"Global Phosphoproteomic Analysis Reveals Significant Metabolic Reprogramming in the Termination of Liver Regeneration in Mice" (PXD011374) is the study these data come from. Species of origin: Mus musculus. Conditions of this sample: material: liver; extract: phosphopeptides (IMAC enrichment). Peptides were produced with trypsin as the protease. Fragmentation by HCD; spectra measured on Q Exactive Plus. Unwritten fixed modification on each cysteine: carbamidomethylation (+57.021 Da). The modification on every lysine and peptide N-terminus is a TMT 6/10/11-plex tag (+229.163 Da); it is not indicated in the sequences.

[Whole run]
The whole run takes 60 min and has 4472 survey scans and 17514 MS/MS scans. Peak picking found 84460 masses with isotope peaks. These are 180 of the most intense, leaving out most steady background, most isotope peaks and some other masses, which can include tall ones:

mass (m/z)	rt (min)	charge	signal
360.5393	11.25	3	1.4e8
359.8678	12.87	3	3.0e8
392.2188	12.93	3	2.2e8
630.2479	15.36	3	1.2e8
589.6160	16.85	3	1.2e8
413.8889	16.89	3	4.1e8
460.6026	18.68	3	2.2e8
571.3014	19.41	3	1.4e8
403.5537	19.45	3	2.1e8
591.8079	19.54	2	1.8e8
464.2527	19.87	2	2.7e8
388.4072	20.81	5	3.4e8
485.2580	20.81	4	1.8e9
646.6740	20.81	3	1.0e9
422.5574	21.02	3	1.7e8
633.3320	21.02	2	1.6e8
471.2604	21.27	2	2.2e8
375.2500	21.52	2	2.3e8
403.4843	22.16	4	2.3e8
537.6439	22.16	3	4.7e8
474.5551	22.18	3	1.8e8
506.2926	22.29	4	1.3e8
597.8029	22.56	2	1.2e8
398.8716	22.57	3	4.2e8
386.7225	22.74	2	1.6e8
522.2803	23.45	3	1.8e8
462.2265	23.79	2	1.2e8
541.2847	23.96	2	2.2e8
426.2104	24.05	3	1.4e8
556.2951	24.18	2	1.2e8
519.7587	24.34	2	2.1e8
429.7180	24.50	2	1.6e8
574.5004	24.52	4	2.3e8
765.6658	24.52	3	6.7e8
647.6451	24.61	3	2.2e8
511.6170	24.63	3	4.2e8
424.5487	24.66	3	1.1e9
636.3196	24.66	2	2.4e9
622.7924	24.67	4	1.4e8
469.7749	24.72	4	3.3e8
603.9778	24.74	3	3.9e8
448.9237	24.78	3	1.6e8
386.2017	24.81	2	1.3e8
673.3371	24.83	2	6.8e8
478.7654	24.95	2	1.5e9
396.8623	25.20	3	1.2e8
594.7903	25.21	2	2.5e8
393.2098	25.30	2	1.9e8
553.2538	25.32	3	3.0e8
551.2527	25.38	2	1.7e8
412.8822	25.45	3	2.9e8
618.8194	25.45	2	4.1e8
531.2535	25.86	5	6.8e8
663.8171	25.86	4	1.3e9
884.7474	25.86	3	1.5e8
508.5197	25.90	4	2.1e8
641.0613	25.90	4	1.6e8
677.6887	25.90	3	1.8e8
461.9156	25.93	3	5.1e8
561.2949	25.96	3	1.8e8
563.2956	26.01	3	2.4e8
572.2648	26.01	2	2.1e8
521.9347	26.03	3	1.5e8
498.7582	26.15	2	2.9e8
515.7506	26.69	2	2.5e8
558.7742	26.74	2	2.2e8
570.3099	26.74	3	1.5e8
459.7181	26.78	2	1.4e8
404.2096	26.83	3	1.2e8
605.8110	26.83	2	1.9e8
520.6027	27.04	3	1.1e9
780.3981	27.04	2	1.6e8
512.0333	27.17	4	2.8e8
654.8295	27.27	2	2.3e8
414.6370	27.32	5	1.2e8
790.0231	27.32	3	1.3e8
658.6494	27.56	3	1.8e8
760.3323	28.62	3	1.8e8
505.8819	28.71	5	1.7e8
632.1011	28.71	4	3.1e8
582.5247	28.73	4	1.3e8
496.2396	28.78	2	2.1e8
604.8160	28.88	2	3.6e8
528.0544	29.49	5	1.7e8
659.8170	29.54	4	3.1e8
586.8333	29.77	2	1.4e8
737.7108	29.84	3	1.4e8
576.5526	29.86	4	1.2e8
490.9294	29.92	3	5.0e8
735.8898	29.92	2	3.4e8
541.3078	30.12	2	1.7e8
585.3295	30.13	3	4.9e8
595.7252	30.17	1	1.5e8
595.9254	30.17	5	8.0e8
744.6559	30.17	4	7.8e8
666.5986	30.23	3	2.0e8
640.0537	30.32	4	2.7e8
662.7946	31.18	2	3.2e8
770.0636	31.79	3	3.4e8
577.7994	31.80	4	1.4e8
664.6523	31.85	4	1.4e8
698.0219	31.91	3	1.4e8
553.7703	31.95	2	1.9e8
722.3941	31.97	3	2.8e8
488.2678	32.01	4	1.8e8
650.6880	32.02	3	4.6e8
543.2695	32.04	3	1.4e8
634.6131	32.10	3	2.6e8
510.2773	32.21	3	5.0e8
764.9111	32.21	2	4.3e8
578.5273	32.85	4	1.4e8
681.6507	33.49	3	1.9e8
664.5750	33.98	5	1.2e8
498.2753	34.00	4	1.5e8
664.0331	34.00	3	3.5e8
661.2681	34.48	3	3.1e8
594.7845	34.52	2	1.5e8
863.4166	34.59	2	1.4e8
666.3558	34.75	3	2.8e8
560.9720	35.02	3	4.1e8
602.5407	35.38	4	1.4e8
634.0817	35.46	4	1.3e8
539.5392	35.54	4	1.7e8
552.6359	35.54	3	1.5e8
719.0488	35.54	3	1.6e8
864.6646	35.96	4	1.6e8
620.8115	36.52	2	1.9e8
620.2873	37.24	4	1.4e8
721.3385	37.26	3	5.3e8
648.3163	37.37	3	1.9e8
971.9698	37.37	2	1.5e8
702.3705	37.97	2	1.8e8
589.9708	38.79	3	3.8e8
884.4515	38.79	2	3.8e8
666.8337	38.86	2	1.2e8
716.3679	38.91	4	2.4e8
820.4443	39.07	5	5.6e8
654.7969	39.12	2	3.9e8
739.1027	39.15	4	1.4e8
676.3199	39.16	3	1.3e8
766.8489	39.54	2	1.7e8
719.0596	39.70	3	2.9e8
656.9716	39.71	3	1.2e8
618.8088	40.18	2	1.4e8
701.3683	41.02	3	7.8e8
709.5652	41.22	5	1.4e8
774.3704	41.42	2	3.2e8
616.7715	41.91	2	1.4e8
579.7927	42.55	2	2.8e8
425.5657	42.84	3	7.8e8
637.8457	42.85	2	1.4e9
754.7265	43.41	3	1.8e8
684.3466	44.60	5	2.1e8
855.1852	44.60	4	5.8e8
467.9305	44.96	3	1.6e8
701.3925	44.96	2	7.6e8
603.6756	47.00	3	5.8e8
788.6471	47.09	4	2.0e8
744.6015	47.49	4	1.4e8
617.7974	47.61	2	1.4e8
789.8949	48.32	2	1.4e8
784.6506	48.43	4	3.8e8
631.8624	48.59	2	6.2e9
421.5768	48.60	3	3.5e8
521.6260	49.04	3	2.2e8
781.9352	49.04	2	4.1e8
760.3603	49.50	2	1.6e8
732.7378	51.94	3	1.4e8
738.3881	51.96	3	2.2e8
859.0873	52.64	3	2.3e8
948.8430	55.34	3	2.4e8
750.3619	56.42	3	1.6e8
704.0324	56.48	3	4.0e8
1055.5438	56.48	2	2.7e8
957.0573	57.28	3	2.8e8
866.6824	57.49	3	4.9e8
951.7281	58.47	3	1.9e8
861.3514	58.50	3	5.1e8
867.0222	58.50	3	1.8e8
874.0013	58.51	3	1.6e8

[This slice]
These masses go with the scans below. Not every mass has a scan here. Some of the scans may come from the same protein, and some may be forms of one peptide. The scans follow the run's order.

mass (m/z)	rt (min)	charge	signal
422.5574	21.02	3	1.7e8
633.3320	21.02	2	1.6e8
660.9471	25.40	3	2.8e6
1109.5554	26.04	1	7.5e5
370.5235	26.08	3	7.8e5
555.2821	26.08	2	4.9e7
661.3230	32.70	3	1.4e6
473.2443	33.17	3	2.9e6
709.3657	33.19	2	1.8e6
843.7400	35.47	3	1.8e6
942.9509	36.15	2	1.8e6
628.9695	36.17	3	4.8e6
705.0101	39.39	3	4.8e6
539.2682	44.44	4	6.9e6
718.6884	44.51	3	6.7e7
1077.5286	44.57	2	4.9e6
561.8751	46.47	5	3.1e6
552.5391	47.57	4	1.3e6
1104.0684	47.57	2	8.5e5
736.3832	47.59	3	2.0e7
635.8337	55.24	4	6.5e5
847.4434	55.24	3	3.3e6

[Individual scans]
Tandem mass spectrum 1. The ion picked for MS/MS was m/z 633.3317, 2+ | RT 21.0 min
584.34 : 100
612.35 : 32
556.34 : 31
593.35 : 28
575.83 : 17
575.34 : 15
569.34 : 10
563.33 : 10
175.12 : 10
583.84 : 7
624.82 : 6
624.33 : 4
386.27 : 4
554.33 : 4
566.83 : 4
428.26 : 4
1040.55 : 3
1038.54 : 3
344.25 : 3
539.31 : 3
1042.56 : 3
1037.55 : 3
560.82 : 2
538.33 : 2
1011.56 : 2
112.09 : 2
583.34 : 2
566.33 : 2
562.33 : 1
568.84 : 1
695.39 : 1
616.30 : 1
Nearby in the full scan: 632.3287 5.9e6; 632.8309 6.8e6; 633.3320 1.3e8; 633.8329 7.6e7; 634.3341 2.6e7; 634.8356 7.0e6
Peptide matches:
  RST(+79.97)PSGPVR: highly likely, 90%
  RS(+79.97)TPSGPVR: less likely, 5%
Localization is not certain.
Source protein: RNA binding motif protein, X-linked-like-1 (Rbmxl1, Q91VM5)
Fragment annotation, taking the likeliest candidate: y1 +R at 175.12, y4 +GPV at 428.26, y6 +PS at 612.35, b1 +R at 386.27, y7-H3PO4 at 695.39, b3-H3PO4 at 556.34, p-H3PO4++ at 584.34, p-H2O++ at 624.33, p-NH3++ at 624.82, Imm-R-NH3 at 112.09

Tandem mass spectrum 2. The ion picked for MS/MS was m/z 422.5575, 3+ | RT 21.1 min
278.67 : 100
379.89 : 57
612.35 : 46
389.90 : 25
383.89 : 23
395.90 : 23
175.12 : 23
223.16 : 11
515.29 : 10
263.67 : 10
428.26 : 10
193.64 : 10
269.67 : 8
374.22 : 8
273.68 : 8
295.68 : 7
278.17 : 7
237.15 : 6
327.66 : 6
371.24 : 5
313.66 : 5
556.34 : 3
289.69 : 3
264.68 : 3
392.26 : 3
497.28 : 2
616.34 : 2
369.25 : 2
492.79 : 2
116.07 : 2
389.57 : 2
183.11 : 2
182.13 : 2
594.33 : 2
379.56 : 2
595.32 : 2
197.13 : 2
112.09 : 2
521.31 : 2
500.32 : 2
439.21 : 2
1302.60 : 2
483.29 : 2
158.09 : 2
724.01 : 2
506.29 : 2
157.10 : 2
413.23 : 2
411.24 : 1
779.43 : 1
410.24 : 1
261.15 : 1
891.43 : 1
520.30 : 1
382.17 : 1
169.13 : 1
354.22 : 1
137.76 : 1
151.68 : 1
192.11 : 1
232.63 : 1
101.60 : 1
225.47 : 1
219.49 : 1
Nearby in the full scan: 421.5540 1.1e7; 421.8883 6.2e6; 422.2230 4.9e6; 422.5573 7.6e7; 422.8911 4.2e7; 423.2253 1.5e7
Same neutral mass as scan 1, in a different charge state and at about the same time. Recurring here: scan 1's y1, y4 and y6.
Peptide matches:
  RST(+79.97)PSGPVR: highly likely, 95%
Source protein: RNA binding motif protein, X-linked-like-1 (Rbmxl1, Q91VM5)
Fragment annotation: y1 +R at 175.12, y3 +PV at 371.24, y4 +G at 428.26, y5 +S at 515.29, y6 +P at 612.35, b1++ +R at 193.64, b2++ +S at 237.15, b3++ +T(+79.97) at 327.66, y1-NH3 at 158.09, y3-NH3 at 354.22, y4-NH3 at 411.24, y5-H2O at 497.28, y6-H2O at 594.33, y6-NH3 at 595.32, b3-H3PO4 at 556.34, b3-H3PO4++ at 278.67, b6-H2O++ at 439.21, p-H3PO4+++ at 389.90, int. PV-CO at 169.13, int. PV at 197.13, Imm-R-NH3 at 112.09

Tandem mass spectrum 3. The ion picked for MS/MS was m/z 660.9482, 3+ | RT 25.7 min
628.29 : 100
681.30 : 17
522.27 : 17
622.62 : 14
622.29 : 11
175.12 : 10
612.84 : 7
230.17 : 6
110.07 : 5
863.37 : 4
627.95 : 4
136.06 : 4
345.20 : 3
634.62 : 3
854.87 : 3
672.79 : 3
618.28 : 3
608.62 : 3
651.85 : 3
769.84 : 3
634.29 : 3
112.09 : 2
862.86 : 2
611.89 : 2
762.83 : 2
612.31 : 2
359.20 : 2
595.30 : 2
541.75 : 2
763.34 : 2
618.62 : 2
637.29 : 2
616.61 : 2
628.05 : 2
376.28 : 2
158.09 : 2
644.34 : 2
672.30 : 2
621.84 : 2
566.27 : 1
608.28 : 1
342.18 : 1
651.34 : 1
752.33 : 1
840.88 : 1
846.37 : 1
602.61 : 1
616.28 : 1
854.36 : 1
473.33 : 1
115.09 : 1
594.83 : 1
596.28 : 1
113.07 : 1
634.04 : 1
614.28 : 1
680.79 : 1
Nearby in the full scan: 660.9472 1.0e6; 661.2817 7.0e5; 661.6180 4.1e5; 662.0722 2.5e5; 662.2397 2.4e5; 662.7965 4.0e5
Peptide matches:
  DYSHS(+79.97)SSRDDYPSR: more likely than not, 80%
  DYS(+79.97)HSSSRDDYPSR: less likely, 5%
  DYSHSSS(+79.97)RDDYPSR: less likely, 5%
  DYSHSS(+79.97)SRDDYPSR: less likely, 5%
Localization is not certain.
Source protein: RNA binding motif protein, X-linked-like-1 (Rbmxl1, Q91VM5)
Fragment annotation, taking the likeliest candidate: y1 +R at 175.12, y3 +PS at 359.20, y4 +Y at 522.27, y5 +D at 637.29, y6 +D at 752.33, y9++ +SSR at 541.75, b1 +D at 345.20, b3 +YS at 595.30, b9++ at 672.79, y1-NH3 at 158.09, y3-NH3 at 342.18, y13-H3PO4++ at 769.84, b8-H3PO4++ at 566.27, b10-H3PO4++ at 681.30, b11-H3PO4++ at 762.83, b13-H3PO4++ at 854.87, p-H3PO4+++ at 628.29, Imm-H at 110.07, Imm-R-NH3 at 112.09, intact tag at 230.17

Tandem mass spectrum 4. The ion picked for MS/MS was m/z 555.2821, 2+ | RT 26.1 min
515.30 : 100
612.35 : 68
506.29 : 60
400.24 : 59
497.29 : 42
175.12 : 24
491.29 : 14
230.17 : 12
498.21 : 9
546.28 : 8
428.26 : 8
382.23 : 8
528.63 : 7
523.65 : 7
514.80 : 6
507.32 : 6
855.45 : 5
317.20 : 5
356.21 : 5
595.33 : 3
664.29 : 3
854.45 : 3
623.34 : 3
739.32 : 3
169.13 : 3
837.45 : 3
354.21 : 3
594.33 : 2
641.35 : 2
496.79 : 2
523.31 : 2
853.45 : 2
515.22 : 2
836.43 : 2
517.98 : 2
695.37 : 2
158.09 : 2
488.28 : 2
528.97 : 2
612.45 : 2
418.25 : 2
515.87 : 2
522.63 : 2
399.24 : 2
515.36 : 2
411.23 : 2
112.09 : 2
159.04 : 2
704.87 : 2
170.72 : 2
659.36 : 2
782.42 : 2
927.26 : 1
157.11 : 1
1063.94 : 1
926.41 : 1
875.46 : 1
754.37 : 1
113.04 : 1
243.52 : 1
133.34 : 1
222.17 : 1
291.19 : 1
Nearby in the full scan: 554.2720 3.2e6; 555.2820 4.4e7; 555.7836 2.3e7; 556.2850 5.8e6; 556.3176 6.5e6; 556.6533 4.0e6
Against scan 1, the neutral mass is about 156.10 Da lighter. Recurring here: scan 1's y1, y4 and y6.
Peptide matches:
  ST(+79.97)PSGPVR: almost certain, 98%
Source protein: RNA binding motif protein, X-linked-like-1 (Rbmxl1, Q91VM5)
Fragment annotation: y1 +R at 175.12, y4 +GPV at 428.26, y5 +S at 515.30, y6 +P at 612.35, b1 +S at 317.20, b2 +T(+79.97) at 498.21, b5 +PSG at 739.32, y1-H2O at 157.11, y1-NH3 at 158.09, y3-NH3 at 354.21, y4-NH3 at 411.23, y6-H2O at 594.33, y6-NH3 at 595.33, b2-H3PO4 at 400.24, b3-H3PO4 at 497.29, b4-H2O at 664.29, b5-H3PO4 at 641.35, p-H3PO4++ at 506.29, p-H2O++ at 546.28, Imm-R-NH3 at 112.09, intact tag at 230.17

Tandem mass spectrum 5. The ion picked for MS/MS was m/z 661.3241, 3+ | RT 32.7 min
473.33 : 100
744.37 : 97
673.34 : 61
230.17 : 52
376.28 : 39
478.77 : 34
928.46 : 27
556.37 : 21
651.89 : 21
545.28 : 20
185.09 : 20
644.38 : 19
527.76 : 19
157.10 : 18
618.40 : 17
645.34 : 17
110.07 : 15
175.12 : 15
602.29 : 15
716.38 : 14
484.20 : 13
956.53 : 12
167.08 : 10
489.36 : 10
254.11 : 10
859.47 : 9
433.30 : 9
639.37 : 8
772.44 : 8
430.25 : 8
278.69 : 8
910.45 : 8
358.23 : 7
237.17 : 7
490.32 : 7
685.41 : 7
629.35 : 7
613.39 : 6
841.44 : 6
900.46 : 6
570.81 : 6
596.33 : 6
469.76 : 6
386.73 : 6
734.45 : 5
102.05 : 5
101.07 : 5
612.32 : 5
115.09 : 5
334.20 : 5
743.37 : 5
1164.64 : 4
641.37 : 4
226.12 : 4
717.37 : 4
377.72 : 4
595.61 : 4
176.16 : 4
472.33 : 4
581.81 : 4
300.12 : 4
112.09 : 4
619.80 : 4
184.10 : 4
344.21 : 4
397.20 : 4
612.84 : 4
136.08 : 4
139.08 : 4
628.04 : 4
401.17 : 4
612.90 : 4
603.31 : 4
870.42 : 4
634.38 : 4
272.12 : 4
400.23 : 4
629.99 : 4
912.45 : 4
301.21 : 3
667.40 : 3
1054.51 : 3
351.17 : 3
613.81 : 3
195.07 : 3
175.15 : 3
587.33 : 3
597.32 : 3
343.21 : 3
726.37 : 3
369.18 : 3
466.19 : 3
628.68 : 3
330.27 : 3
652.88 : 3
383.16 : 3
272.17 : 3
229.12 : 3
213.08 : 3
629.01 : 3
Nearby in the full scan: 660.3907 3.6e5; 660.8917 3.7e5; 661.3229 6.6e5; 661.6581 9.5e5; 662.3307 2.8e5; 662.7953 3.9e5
Peptide matches:
  AEDGAAPSPSSET(+79.97)PK: almost certain, 99%
Source protein: Myristoylated alanine-rich C-kinase substrate (Marcks, P26645)
Fragment annotation: y1 +K at 376.28, y2 +P at 473.33, y2++ at 237.17, y5 +SET(+79.97) at 870.42, y7 +PS at 1054.51, y7++ at 527.76, y9++ +PS at 619.80, b1 +A at 301.21, b2 +E at 430.25, b3 +D at 545.28, b4 +G at 602.29, b5 +A at 673.34, b6 +A at 744.37, b8 +PS at 928.46, y3-H3PO4 at 556.37, y3-H3PO4++ at 278.69, y4-H3PO4 at 685.41, y4-H3PO4++ at 343.21, y5-H3PO4 at 772.44, y5-H3PO4++ at 386.73, y6-H3PO4 at 859.47, y7-H3PO4 at 956.53, y7-H3PO4++ at 478.77, y9-H3PO4++ at 570.81, b6-H2O at 726.37, b8-H2O at 910.45, a5 at 645.34, a6 at 716.38, a8 at 900.46, int. PS-CO at 157.10, int. PS-H2O at 167.08, int. PS at 185.09, int. SPS-H2O at 254.11, int. SPS at 272.12, int. PSPS at 369.18, int. PSSE at 401.17, Imm-E at 102.05, intact tag at 230.17

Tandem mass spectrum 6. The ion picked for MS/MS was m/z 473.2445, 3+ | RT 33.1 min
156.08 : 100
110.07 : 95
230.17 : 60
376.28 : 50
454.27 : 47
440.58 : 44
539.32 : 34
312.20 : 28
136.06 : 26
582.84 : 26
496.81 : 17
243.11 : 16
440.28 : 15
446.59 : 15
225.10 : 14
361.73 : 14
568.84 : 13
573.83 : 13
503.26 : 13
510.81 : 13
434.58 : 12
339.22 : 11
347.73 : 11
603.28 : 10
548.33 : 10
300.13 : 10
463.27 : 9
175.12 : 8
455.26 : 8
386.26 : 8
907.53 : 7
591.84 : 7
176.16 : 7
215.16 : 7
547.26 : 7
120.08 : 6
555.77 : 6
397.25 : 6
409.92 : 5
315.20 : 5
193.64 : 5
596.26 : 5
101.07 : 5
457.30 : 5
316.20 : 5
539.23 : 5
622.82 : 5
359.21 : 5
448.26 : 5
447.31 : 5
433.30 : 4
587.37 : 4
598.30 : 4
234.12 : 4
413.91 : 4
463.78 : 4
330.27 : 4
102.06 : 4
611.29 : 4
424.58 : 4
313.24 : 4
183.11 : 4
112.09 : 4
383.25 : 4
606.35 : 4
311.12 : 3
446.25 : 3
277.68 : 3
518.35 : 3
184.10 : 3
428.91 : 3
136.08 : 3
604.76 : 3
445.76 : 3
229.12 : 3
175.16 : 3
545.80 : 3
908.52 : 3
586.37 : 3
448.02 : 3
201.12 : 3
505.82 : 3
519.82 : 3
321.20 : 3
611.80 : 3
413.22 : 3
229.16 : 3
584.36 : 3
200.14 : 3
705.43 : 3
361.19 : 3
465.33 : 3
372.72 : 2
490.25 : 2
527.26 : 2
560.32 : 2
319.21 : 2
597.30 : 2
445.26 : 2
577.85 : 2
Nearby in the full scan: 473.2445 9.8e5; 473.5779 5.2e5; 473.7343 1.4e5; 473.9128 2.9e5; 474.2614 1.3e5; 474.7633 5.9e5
Peptide matches:
  RAPS(+79.97)VANIGSH: almost certain, 99%
Source protein: Filamin-A (Flna, Q8BTM8)
Fragment annotation: y1 +H at 156.08, y2 +S at 243.11, y3 +G at 300.13, y4 +I at 413.22, y5 +N at 527.26, y6 +A at 598.30, b1++ +R at 193.64, b2 +A at 457.30, b2++ at 229.16, b3++ +P at 277.68, b7++ at 503.26, y2-H2O at 225.10, b2-NH3 at 440.28, b4-H3PO4++ at 312.20, b5-H3PO4++ at 361.73, b6-H3PO4++ at 397.25, b7-H3PO4 at 907.53, b7-H3PO4++ at 454.27, b8-H3PO4++ at 510.81, b9-H3PO4++ at 539.32, b10-H3PO4++ at 582.84, b10-H2O++ at 622.82, p-H3PO4+++ at 440.58, Imm-H at 110.07, Imm-R-NH3 at 112.09, intact tag at 230.17

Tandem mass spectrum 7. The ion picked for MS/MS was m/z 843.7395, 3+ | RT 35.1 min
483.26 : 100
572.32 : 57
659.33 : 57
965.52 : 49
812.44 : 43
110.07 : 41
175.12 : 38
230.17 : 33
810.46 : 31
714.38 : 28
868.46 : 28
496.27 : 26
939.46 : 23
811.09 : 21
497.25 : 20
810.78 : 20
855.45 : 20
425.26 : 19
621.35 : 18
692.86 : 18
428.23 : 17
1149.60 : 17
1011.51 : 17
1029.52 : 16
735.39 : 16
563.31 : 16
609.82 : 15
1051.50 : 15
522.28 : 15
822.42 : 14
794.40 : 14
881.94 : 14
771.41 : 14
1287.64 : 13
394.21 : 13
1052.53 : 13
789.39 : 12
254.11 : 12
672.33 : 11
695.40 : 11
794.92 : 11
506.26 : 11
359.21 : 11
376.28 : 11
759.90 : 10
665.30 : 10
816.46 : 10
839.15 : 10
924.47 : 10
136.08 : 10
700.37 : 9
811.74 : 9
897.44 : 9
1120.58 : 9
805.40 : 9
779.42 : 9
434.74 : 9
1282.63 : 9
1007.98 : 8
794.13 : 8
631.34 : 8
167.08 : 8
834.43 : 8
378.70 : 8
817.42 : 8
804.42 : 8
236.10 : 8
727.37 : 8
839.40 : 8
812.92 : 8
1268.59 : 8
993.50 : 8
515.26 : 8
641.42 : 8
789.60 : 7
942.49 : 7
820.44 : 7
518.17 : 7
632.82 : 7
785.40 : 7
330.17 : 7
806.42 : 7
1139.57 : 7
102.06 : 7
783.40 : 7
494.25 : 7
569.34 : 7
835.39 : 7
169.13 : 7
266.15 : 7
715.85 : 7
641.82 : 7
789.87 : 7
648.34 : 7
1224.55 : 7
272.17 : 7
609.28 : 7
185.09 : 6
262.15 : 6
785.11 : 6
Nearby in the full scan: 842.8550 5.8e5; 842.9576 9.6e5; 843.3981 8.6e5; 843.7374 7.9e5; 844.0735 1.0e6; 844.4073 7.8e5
Peptide matches:
  EHYPVSSPSS(+79.97)PSPPAQPGGVSR: highly likely, 90%
  EHYPVSSPS(+79.97)SPSPPAQPGGVSR: less likely, 5%
Localization is not certain.
Source protein: Ankyrin repeat domain-containing protein 17 (Ankrd17, Q99NH0)
Fragment annotation, taking the likeliest candidate: y1 +R at 175.12, y2 +S at 262.15, y6 at 572.32, y7 +Q at 700.37, y8 +A at 771.41, y9 +P at 868.46, y9++ at 434.74, y10 +P at 965.52, y10++ at 483.26, y12 +PS at 1149.60, b1 +E at 359.21, b2 +H at 496.27, b3 +Y at 659.33, b3++ at 330.17, b4++ +P at 378.70, b5 +V at 855.45, b5++ at 428.23, b6 +S at 942.49, b7 +S at 1029.52, b7++ at 515.26, y13-H3PO4++ at 609.82, b6-H2O at 924.47, b7-H2O at 1011.51, b7-H2O++ at 506.26, b10-H3PO4 at 1282.63, b10-H3PO4++ at 641.82, a3 at 631.34, int. SP-H2O at 167.08, int. SP at 185.09, int. PPA at 266.15, int. PPAQ at 394.21, int. HYPV at 497.25, Imm-E at 102.06, Imm-H at 110.07, Imm-Y at 136.08, intact tag at 230.17

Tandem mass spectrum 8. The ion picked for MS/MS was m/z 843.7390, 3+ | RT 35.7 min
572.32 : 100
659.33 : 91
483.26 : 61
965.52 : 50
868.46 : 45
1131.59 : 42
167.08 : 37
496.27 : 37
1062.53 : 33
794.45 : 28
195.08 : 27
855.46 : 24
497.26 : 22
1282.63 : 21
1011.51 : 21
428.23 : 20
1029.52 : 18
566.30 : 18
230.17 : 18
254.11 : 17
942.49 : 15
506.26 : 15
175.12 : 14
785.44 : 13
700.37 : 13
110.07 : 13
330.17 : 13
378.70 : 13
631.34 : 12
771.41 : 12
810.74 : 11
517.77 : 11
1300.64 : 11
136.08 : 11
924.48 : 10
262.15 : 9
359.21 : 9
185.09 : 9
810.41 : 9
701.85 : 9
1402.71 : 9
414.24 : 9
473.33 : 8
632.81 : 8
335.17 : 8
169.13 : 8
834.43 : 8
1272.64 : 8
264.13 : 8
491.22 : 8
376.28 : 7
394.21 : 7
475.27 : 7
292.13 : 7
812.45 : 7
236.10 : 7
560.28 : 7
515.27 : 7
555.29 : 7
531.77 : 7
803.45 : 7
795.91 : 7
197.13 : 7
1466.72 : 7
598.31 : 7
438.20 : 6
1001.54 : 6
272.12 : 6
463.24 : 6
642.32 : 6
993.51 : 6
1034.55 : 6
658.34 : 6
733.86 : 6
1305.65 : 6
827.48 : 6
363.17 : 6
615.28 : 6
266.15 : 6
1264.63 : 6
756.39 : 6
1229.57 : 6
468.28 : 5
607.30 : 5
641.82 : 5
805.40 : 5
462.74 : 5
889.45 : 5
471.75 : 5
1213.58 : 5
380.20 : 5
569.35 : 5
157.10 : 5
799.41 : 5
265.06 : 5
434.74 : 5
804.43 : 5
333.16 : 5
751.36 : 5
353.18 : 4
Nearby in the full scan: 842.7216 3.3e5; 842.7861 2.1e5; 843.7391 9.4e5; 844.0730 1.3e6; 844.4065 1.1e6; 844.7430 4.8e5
The same precursor as scan 7. A modification may sit on another residue here, which would move the fragments between the two sites. Recurring here: that scan's y2, y6, y7, y8, y9, y9++, y10 and y10++.
Peptide matches:
  EHYPVSSPSSPS(+79.97)PPAQPGGVSR: almost certain, 99%
Source protein: Ankyrin repeat domain-containing protein 17 (Ankrd17, Q99NH0)
Fragment annotation: y1 +R at 175.12, y2 +S at 262.15, y5 +GGV at 475.27, y6 +P at 572.32, y7 +Q at 700.37, y8 +A at 771.41, y9 +P at 868.46, y9++ at 434.74, y10 +P at 965.52, y10++ at 483.26, y12 +PS(+79.97) at 1229.57, y12++ at 615.28, b1 +E at 359.21, b2 +H at 496.27, b3 +Y at 659.33, b3++ at 330.17, b4 +P at 756.39, b4++ at 378.70, b5 +V at 855.46, b5++ at 428.23, b6 +S at 942.49, b6++ at 471.75, b7 +S at 1029.52, b7++ at 515.27, b9++ +PS at 607.30, b10 +S at 1300.64, y6-NH3 at 555.29, y11-H3PO4 at 1034.55, y11-H3PO4++ at 517.77, y12-H3PO4 at 1131.59, y12-H3PO4++ at 566.30, y14-H3PO4 at 1305.65, y15-H3PO4 at 1402.71, y15-H3PO4++ at 701.85, b6-H2O at 924.48, b6-H2O++ at 462.74, b7-H2O at 1011.51, b7-H2O++ at 506.26, b9-H2O++ at 598.31, b10-H2O at 1282.63, b10-H2O++ at 641.82, b12-H3PO4 at 1466.72, b12-H3PO4++ at 733.86, a2 at 468.28, a3 at 631.34, a10 at 1272.64, int. GV at 157.10, int. SP-H2O at 167.08, int. PV-CO at 169.13, int. SP at 185.09, int. PV at 197.13, int. SSP-H2O at 254.11, int. PS(+79.97) at 265.06, int. PPA at 266.15, int. SSP at 272.12, int. PPAQ at 394.21, Imm-H at 110.07, Imm-Y at 136.08, intact tag at 230.17, b10-H2O++ isotope at 642.32

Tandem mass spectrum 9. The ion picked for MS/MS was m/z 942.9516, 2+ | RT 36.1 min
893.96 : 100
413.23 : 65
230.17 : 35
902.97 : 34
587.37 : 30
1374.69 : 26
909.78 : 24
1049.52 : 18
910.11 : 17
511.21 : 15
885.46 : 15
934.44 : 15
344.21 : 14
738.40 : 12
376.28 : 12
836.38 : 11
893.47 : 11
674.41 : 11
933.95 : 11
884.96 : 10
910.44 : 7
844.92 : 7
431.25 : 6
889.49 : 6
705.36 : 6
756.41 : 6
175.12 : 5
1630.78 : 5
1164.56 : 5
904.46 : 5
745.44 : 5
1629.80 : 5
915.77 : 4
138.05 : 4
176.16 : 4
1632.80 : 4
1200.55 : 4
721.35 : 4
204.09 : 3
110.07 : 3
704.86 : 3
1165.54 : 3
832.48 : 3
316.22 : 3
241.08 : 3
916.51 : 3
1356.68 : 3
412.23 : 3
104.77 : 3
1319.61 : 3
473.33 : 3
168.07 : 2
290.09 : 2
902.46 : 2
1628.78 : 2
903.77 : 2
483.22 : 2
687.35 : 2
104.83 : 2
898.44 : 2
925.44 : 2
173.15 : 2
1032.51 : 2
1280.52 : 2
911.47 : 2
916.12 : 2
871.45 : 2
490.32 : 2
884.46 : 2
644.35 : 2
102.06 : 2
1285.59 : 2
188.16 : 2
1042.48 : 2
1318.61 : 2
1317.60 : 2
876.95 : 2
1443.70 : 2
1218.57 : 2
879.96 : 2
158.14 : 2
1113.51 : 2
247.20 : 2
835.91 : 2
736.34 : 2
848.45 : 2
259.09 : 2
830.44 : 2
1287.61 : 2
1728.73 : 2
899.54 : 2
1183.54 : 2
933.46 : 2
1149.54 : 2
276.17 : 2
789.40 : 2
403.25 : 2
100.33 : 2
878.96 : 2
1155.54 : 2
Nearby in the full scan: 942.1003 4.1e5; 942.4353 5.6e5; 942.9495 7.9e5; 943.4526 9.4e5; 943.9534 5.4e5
Peptide matches:
  NS(+79.97)PLDCGSASPNK: almost certain, 99%
Source protein: Ankyrin repeat domain-containing protein 17 (Ankrd17, Q99NH0)
Fragment annotation: y1 +K at 376.28, y2 +N at 490.32, y3 +P at 587.37, y4 +S at 674.41, y5 +A at 745.44, y6 +S at 832.48, y7 +G at 889.49, y8 +C at 1049.52, y9 +D at 1164.56, y11 +PL at 1374.69, b1 +N at 344.21, b2 +S(+79.97) at 511.21, b4 +PL at 721.35, b5 +D at 836.38, y8-NH3 at 1032.51, y11-H2O at 1356.68, y12-H3PO4 at 1443.70, b2-H3PO4 at 413.23, b5-H3PO4 at 738.40, b6-H3PO4 at 898.44, b8-H3PO4 at 1042.48, b9-H3PO4 at 1113.51, b10-H3PO4 at 1200.55, b10-H2O at 1280.52, a1 at 316.22, a2 at 483.22, p-H3PO4++ at 893.96, p-H2O++ at 933.95, p-NH3++ at 934.44, intact tag at 230.17

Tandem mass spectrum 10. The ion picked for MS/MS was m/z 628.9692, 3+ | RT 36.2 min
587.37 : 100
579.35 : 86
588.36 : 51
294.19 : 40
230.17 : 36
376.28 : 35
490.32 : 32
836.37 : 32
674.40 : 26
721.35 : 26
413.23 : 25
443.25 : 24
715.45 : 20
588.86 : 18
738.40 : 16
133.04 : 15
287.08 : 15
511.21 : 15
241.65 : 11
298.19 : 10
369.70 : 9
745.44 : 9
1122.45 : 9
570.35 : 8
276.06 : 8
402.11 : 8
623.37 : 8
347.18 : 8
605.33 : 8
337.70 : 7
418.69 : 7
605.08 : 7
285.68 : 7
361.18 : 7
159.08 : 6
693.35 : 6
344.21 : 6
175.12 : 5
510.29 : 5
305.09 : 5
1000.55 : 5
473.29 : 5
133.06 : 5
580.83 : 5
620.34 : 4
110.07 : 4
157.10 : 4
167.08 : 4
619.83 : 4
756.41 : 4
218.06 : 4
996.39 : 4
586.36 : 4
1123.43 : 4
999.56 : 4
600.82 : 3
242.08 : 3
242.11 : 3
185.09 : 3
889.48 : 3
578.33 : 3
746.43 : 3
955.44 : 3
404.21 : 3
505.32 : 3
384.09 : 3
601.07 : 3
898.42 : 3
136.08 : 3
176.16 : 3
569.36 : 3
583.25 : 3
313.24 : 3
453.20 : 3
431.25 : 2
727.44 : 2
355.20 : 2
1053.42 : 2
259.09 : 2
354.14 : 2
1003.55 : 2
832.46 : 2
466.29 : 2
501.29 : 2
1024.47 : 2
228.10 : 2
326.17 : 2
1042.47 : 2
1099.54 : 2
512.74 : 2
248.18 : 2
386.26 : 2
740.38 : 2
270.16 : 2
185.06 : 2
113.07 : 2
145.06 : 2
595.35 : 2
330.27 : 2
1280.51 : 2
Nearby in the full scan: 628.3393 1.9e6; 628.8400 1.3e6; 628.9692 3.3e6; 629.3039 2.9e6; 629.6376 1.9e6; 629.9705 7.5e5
The same neutral mass as scan 9, in a different charge state and at about the same time. Shared peaks include scan 9's b2, b4, b5, y1, y2, y3, y4 and y5.
Peptide matches:
  NS(+79.97)PLDCGSASPNK: almost certain, 99%
Source protein: Ankyrin repeat domain-containing protein 17 (Ankrd17, Q99NH0)
Fragment annotation: y1 +K at 376.28, y2 +N at 490.32, y3 +P at 587.37, y3++ at 294.19, y4 +S at 674.40, y4++ at 337.70, y5 +A at 745.44, b1 +N at 344.21, b2 +S(+79.97) at 511.21, b4 +PL at 721.35, b5 +D at 836.37, y2-NH3 at 473.29, y3-H2O at 569.36, y3-NH3 at 570.35, y3-NH3++ at 285.68, y5-H2O at 727.44, b2-H3PO4 at 413.23, b3-H3PO4 at 510.29, b4-H3PO4 at 623.37, b5-H3PO4 at 738.40, b8-H2O at 1122.45, b8-NH3 at 1123.43, b10-H2O at 1280.51, a4 at 693.35, int. GS at 145.06, int. SP-CO at 157.10, int. SA at 159.08, int. SP-H2O at 167.08, int. SP at 185.09, int. CG at 218.06, int. DC at 276.06, int. CGS-H2O at 287.08, int. CGS at 305.09, int. PLD at 326.17, Imm-C(cam) at 133.04, intact tag at 230.17

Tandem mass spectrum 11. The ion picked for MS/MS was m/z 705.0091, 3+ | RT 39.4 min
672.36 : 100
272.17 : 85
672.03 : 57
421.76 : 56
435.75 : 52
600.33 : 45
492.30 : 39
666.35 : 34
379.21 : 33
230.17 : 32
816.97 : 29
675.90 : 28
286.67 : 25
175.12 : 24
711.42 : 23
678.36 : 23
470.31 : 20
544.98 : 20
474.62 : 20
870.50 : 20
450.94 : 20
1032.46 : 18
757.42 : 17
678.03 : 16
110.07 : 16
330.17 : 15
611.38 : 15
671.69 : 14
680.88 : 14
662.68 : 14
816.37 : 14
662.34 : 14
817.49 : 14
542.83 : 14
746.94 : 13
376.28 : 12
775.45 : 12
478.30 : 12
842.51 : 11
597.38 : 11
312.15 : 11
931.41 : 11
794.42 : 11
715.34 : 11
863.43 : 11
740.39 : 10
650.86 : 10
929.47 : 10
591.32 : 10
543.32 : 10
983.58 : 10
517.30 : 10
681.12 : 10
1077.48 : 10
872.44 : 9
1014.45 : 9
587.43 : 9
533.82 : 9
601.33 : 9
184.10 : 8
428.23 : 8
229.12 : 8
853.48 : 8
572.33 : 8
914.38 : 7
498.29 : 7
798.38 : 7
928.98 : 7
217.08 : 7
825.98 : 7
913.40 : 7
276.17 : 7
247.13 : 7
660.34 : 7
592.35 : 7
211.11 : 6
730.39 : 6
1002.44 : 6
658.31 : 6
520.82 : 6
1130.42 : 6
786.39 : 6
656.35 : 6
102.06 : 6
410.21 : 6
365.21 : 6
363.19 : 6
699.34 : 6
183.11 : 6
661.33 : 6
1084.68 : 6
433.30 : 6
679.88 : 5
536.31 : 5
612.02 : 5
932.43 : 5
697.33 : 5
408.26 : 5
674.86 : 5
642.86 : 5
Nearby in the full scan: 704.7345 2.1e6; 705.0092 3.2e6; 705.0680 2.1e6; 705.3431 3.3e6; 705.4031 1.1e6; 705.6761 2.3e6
Peptide matches:
  RADANLLTDTGTESS(+79.97)PR: highly likely, 90%
  RADANLLTDTGTES(+79.97)SPR: less likely, 5%
Localization is not certain.
Source protein: Exosome complex component RRP46 (Exosc5, Q9CRA8)
Fragment annotation, taking the likeliest candidate: y1 +R at 175.12, y2 +P at 272.17, b3 +RAD at 572.33, b3++ at 286.67, b5 +AN at 757.42, b5++ at 379.21, b6 +L at 870.50, b6++ at 435.75, b7 +L at 983.58, b7++ at 492.30, b9++ +TD at 600.33, b10++ +T at 650.86, b13++ +GTE at 794.42, y4-H3PO4 at 428.23, y6-H3PO4 at 658.31, y7-H3PO4 at 715.34, y9-H3PO4 at 931.41, y10-H3PO4 at 1032.46, b5-NH3 at 740.39, b6-NH3 at 853.48, b8-H2O++ at 533.82, b9-H2O++ at 591.32, b15-H3PO4++ at 872.44, a6 at 842.51, p-H3PO4+++ at 672.36, p-NH3+++ at 699.34, int. TD at 217.08, int. LTD-H2O at 312.15, int. LTD at 330.17, Imm-E at 102.06, intact tag at 230.17

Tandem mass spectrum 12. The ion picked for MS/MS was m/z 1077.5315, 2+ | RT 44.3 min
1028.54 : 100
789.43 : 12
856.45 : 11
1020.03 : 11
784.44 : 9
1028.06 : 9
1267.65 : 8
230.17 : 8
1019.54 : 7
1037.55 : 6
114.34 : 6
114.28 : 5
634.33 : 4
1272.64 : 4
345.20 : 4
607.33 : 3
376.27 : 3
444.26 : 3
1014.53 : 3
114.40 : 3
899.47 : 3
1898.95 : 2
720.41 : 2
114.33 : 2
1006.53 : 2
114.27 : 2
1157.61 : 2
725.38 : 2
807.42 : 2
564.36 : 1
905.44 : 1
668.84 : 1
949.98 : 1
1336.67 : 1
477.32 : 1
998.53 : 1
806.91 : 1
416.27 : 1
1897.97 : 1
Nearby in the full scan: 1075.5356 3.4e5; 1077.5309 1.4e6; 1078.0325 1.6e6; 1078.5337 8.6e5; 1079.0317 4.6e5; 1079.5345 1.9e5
Peptide matches:
  DVYLS(+79.97)PRDDGYSTK: almost certain, 99%
Source protein: RNA binding motif protein, X-linked-like-1 (Rbmxl1, Q91VM5) (or a close relative)
Fragment annotation: y1 +K at 376.27, y2 +T at 477.32, y3 +S at 564.36, y5 +GY at 784.44, y6 +D at 899.47, y9 +PRD at 1267.65, y9++ at 634.33, b1 +D at 345.20, b2 +V at 444.26, b3 +Y at 607.33, b4 +L at 720.41, y10-H3PO4 at 1336.67, y10-H3PO4++ at 668.84, y11-H3PO4++ at 725.38, y12-H3PO4++ at 806.91, y13-H3PO4++ at 856.45, b5-H3PO4 at 789.43, b8-H3PO4 at 1157.61, b9-H3PO4 at 1272.64, a2 at 416.27, p-H3PO4++ at 1028.54, intact tag at 230.17

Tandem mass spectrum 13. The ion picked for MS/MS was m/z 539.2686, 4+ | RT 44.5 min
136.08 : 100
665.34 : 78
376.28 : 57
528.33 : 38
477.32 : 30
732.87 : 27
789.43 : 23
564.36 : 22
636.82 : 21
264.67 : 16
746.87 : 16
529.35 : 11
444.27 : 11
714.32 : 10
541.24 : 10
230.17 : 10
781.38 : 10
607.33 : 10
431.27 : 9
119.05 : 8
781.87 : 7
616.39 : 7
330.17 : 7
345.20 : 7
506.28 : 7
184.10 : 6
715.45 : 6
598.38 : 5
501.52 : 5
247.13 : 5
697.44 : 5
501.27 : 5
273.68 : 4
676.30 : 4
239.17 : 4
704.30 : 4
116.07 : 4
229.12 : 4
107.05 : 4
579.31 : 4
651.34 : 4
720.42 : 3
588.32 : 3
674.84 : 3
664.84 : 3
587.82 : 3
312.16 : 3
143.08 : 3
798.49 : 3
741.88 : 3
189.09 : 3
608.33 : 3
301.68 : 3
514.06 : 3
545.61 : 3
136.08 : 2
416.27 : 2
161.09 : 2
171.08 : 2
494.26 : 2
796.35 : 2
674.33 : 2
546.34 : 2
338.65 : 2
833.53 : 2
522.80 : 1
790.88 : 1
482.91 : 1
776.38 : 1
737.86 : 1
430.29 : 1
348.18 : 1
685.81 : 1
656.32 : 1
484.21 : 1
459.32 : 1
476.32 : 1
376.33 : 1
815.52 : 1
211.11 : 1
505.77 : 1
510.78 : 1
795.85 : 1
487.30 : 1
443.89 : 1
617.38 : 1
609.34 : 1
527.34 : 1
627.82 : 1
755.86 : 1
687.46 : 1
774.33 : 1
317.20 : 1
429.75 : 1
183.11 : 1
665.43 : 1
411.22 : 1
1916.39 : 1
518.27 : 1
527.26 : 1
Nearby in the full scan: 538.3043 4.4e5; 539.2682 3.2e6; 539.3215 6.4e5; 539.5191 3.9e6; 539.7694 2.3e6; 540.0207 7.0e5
Same neutral mass as scan 12, in a different charge state and at about the same time. Recurring here: scan 12's b1, b2, b3, b4, y1, y2 and y3.
Peptide matches:
  DVYLS(+79.97)PRDDGYSTK: almost certain, 99%
Source protein: RNA binding motif protein, X-linked-like-1 (Rbmxl1, Q91VM5) (or a close relative)
Fragment annotation: y1 +K at 376.28, y2 +T at 477.32, y2++ at 239.17, y3 +S at 564.36, b1 +D at 345.20, b2 +V at 444.27, b3 +Y at 607.33, b4 +L at 720.42, b9++ at 685.81, b10++ +G at 714.32, b11++ +Y at 795.85, y2-H2O at 459.32, y3-H2O at 546.34, y3-H2O++ at 273.68, b5-H3PO4 at 789.43, b8-H3PO4++ at 579.31, b9-H3PO4++ at 636.82, b10-H3PO4++ at 665.34, b11-H3PO4++ at 746.87, a1 at 317.20, a2 at 416.27, int. ST-CO at 161.09, int. ST-H2O at 171.08, int. ST at 189.09, int. PRDD at 484.21, int. PRDDG at 541.24, int. PRDDGY at 704.30, Imm-Y at 136.08, intact tag at 230.17, b11++ isotope at 796.35

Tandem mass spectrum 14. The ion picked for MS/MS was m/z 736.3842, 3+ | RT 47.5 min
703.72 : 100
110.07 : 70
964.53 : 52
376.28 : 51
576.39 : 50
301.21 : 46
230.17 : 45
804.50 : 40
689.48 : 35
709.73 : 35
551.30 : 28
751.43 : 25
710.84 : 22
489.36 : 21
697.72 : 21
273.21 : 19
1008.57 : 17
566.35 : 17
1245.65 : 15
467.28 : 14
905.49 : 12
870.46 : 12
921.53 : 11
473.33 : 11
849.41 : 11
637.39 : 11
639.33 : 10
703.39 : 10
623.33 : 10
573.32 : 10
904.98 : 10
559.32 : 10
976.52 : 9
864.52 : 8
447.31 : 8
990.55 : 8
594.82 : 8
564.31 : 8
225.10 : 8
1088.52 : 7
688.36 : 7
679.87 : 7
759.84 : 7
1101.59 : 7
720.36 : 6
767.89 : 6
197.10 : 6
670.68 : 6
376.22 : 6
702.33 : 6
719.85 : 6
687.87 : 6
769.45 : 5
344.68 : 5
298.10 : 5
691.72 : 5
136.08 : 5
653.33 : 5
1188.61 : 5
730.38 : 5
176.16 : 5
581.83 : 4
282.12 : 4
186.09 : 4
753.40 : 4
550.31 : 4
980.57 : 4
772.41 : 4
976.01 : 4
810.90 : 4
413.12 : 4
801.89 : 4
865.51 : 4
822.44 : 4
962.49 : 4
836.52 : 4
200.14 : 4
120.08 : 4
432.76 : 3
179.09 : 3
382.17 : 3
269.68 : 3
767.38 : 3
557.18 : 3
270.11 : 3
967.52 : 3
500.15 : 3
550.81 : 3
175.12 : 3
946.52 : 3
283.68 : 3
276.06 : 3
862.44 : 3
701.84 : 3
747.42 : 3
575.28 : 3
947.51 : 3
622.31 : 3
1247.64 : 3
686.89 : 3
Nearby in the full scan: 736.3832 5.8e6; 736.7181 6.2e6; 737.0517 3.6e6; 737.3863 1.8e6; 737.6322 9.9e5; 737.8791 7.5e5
Peptide matches:
  APS(+79.97)VANIGSHCDLSLK: almost certain, 99%
Source protein: Filamin-A (Flna, Q8BTM8)
Fragment annotation: y1 +K at 376.28, y2 +L at 489.36, y3 +S at 576.39, y4 +L at 689.48, y5 +D at 804.50, y6 +C at 964.53, y7 +H at 1101.59, y7++ at 551.30, y8++ +S at 594.82, y9 +G at 1245.65, y9++ at 623.33, y10++ +I at 679.87, y12++ +AN at 772.41, b1 +A at 301.21, b6 at 849.41, b7 +I at 962.49, b10++ +GSH at 622.31, b12++ +CD at 759.84, y6-H2O at 946.52, y6-NH3 at 947.51, y15-H3PO4++ at 904.98, b3-H3PO4 at 467.28, b4-H3PO4 at 566.35, b5-H3PO4 at 637.39, b6-H3PO4 at 751.43, b7-H3PO4 at 864.52, b8-H3PO4 at 921.53, b9-H3PO4 at 1008.57, b9-H2O at 1088.52, b10-H3PO4++ at 573.32, b11-H3PO4++ at 653.33, b12-H3PO4++ at 710.84, b13-H3PO4++ at 767.38, b14-H3PO4++ at 810.90, a1 at 273.21, p-H3PO4+++ at 703.72, p-H2O+++ at 730.38, int. AN at 186.09, int. SH-CO at 197.10, int. SH at 225.10, int. CD at 276.06, int. GSH at 282.12, int. HC at 298.10, int. HCD at 413.12, int. SHCD at 500.15, Imm-H at 110.07, intact tag at 230.17, y15-H3PO4++ isotope at 905.49

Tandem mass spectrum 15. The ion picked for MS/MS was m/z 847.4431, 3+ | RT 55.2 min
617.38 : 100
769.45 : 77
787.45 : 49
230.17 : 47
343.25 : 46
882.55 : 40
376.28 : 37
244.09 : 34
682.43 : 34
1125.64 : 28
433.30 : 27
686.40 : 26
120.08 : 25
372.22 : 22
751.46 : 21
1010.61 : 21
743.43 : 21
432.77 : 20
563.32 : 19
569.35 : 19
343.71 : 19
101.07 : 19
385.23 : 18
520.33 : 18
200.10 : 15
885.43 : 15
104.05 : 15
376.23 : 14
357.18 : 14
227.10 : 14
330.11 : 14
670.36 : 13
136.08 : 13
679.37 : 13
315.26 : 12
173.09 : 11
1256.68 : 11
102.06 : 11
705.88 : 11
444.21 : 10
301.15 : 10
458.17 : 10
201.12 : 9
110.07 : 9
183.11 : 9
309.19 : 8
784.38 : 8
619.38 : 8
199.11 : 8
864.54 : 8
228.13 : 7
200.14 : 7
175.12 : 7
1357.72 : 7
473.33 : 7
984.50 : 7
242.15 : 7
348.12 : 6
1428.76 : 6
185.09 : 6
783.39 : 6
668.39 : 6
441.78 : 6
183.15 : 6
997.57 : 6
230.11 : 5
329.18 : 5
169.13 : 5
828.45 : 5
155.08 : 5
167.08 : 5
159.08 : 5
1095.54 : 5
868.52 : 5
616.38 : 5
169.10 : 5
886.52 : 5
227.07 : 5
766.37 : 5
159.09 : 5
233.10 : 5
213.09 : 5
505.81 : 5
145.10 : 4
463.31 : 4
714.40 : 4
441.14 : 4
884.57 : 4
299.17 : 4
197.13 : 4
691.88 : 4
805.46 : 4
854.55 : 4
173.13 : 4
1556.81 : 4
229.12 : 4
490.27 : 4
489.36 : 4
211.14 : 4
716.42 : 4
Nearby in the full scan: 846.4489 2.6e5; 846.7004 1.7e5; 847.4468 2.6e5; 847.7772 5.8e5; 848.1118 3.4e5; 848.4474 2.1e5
Peptide matches:
  IPEISIQDMTAQVTS(+79.97)PSGK: almost certain, 99%
Source protein: Filamin-A (Flna, Q8BTM8)
Fragment annotation: y1 +K at 376.28, y2 +G at 433.30, y3 +S at 520.33, y4 +P at 617.38, y4++ at 309.19, y5 +S(+79.97) at 784.38, y6 +T at 885.43, y7 +V at 984.50, b1 +I at 343.25, b3 +PE at 569.35, b4 +I at 682.43, b6 +SI at 882.55, b7 +Q at 1010.61, b8 +D at 1125.64, b9 +M at 1256.68, b10 +T at 1357.72, b11 +A at 1428.76, b12 +Q at 1556.81, y5-H3PO4 at 686.40, y5-H2O at 766.37, y5-H3PO4++ at 343.71, y6-H3PO4 at 787.45, y7-H3PO4 at 886.52, y8-NH3 at 1095.54, b5-H2O at 751.46, b6-H2O at 864.54, a1 at 315.26, a6 at 854.55, int. TA-CO at 145.10, int. TA-H2O at 155.08, int. PS-H2O at 167.08, int. TA at 173.09, int. IS-CO at 173.13, int. IS-H2O at 183.11, int. PS at 185.09, int. PE-CO at 199.11, int. AQ at 200.10, int. QV-CO at 200.14, int. IS at 201.12, int. PE at 227.10, int. QV at 228.13, int. MT at 233.10, int. IQ at 242.15, int. QD at 244.09, int. AQV at 299.17, int. TAQ at 301.15, int. SIQ at 329.18, int. DMT-H2O at 330.11, int. DMT at 348.12, int. IQD at 357.18, int. SIQD at 444.21, Imm-Q at 101.07, Imm-E at 102.06, Imm-M at 104.05, intact tag at 230.17

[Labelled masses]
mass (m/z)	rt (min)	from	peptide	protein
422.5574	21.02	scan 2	RST(+79.97)PSGPVR	Rbmxl1
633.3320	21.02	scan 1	RST(+79.97)PSGPVR (site uncertain)	Rbmxl1
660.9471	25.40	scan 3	DYSHS(+79.97)SSRDDYPSR (site uncertain)	Rbmxl1
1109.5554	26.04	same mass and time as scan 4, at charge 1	ST(+79.97)PSGPVR	Rbmxl1
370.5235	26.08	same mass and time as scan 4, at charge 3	ST(+79.97)PSGPVR	Rbmxl1
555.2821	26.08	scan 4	ST(+79.97)PSGPVR	Rbmxl1
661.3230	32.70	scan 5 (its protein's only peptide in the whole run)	AEDGAAPSPSSET(+79.97)PK	Marcks (rests on one peptide)
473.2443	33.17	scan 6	RAPS(+79.97)VANIGSH	Flna
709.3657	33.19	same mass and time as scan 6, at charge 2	RAPS(+79.97)VANIGSH	Flna
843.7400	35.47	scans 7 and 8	EHYPVSSPSSPS(+79.97)PPAQPGGVSR	Ankrd17
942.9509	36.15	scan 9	NS(+79.97)PLDCGSASPNK	Ankrd17
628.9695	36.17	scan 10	NS(+79.97)PLDCGSASPNK	Ankrd17
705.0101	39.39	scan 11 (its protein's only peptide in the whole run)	RADANLLTDTGTESS(+79.97)PR (site uncertain)	Exosc5 (rests on one peptide)
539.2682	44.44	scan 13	DVYLS(+79.97)PRDDGYSTK	Rbmxl1 (or a close relative)
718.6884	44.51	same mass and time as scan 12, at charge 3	DVYLS(+79.97)PRDDGYSTK	Rbmxl1 (or a close relative)
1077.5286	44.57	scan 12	DVYLS(+79.97)PRDDGYSTK	Rbmxl1 (or a close relative)
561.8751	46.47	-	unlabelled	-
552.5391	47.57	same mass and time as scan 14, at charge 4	APS(+79.97)VANIGSHCDLSLK	Flna
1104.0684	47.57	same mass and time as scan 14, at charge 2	APS(+79.97)VANIGSHCDLSLK	Flna
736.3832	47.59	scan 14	APS(+79.97)VANIGSHCDLSLK	Flna
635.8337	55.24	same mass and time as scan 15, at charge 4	IPEISIQDMTAQVTS(+79.97)PSGK	Flna
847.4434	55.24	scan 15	IPEISIQDMTAQVTS(+79.97)PSGK	Flna

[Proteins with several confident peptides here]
- Scans 1, 2, 3, 4, 12 and 13: 4 peptides of RNA binding motif protein, X-linked-like-1 (Rbmxl1, Q91VM5). These scans cover residues 161-169, 201-214 and 242-255 of its 388 residues. 1 of the peptides could also come from a close relative.
- Scans 6, 14 and 15: 3 peptides of Filamin-A (Flna, Q8BTM8). These scans cover residues 2149-2184 of its 2647 residues.
- Scans 7, 8, 9 and 10: 2 peptides of Ankyrin repeat domain-containing protein 17 (Ankrd17, Q99NH0). These scans cover residues 2032-2066 of its 2603 residues.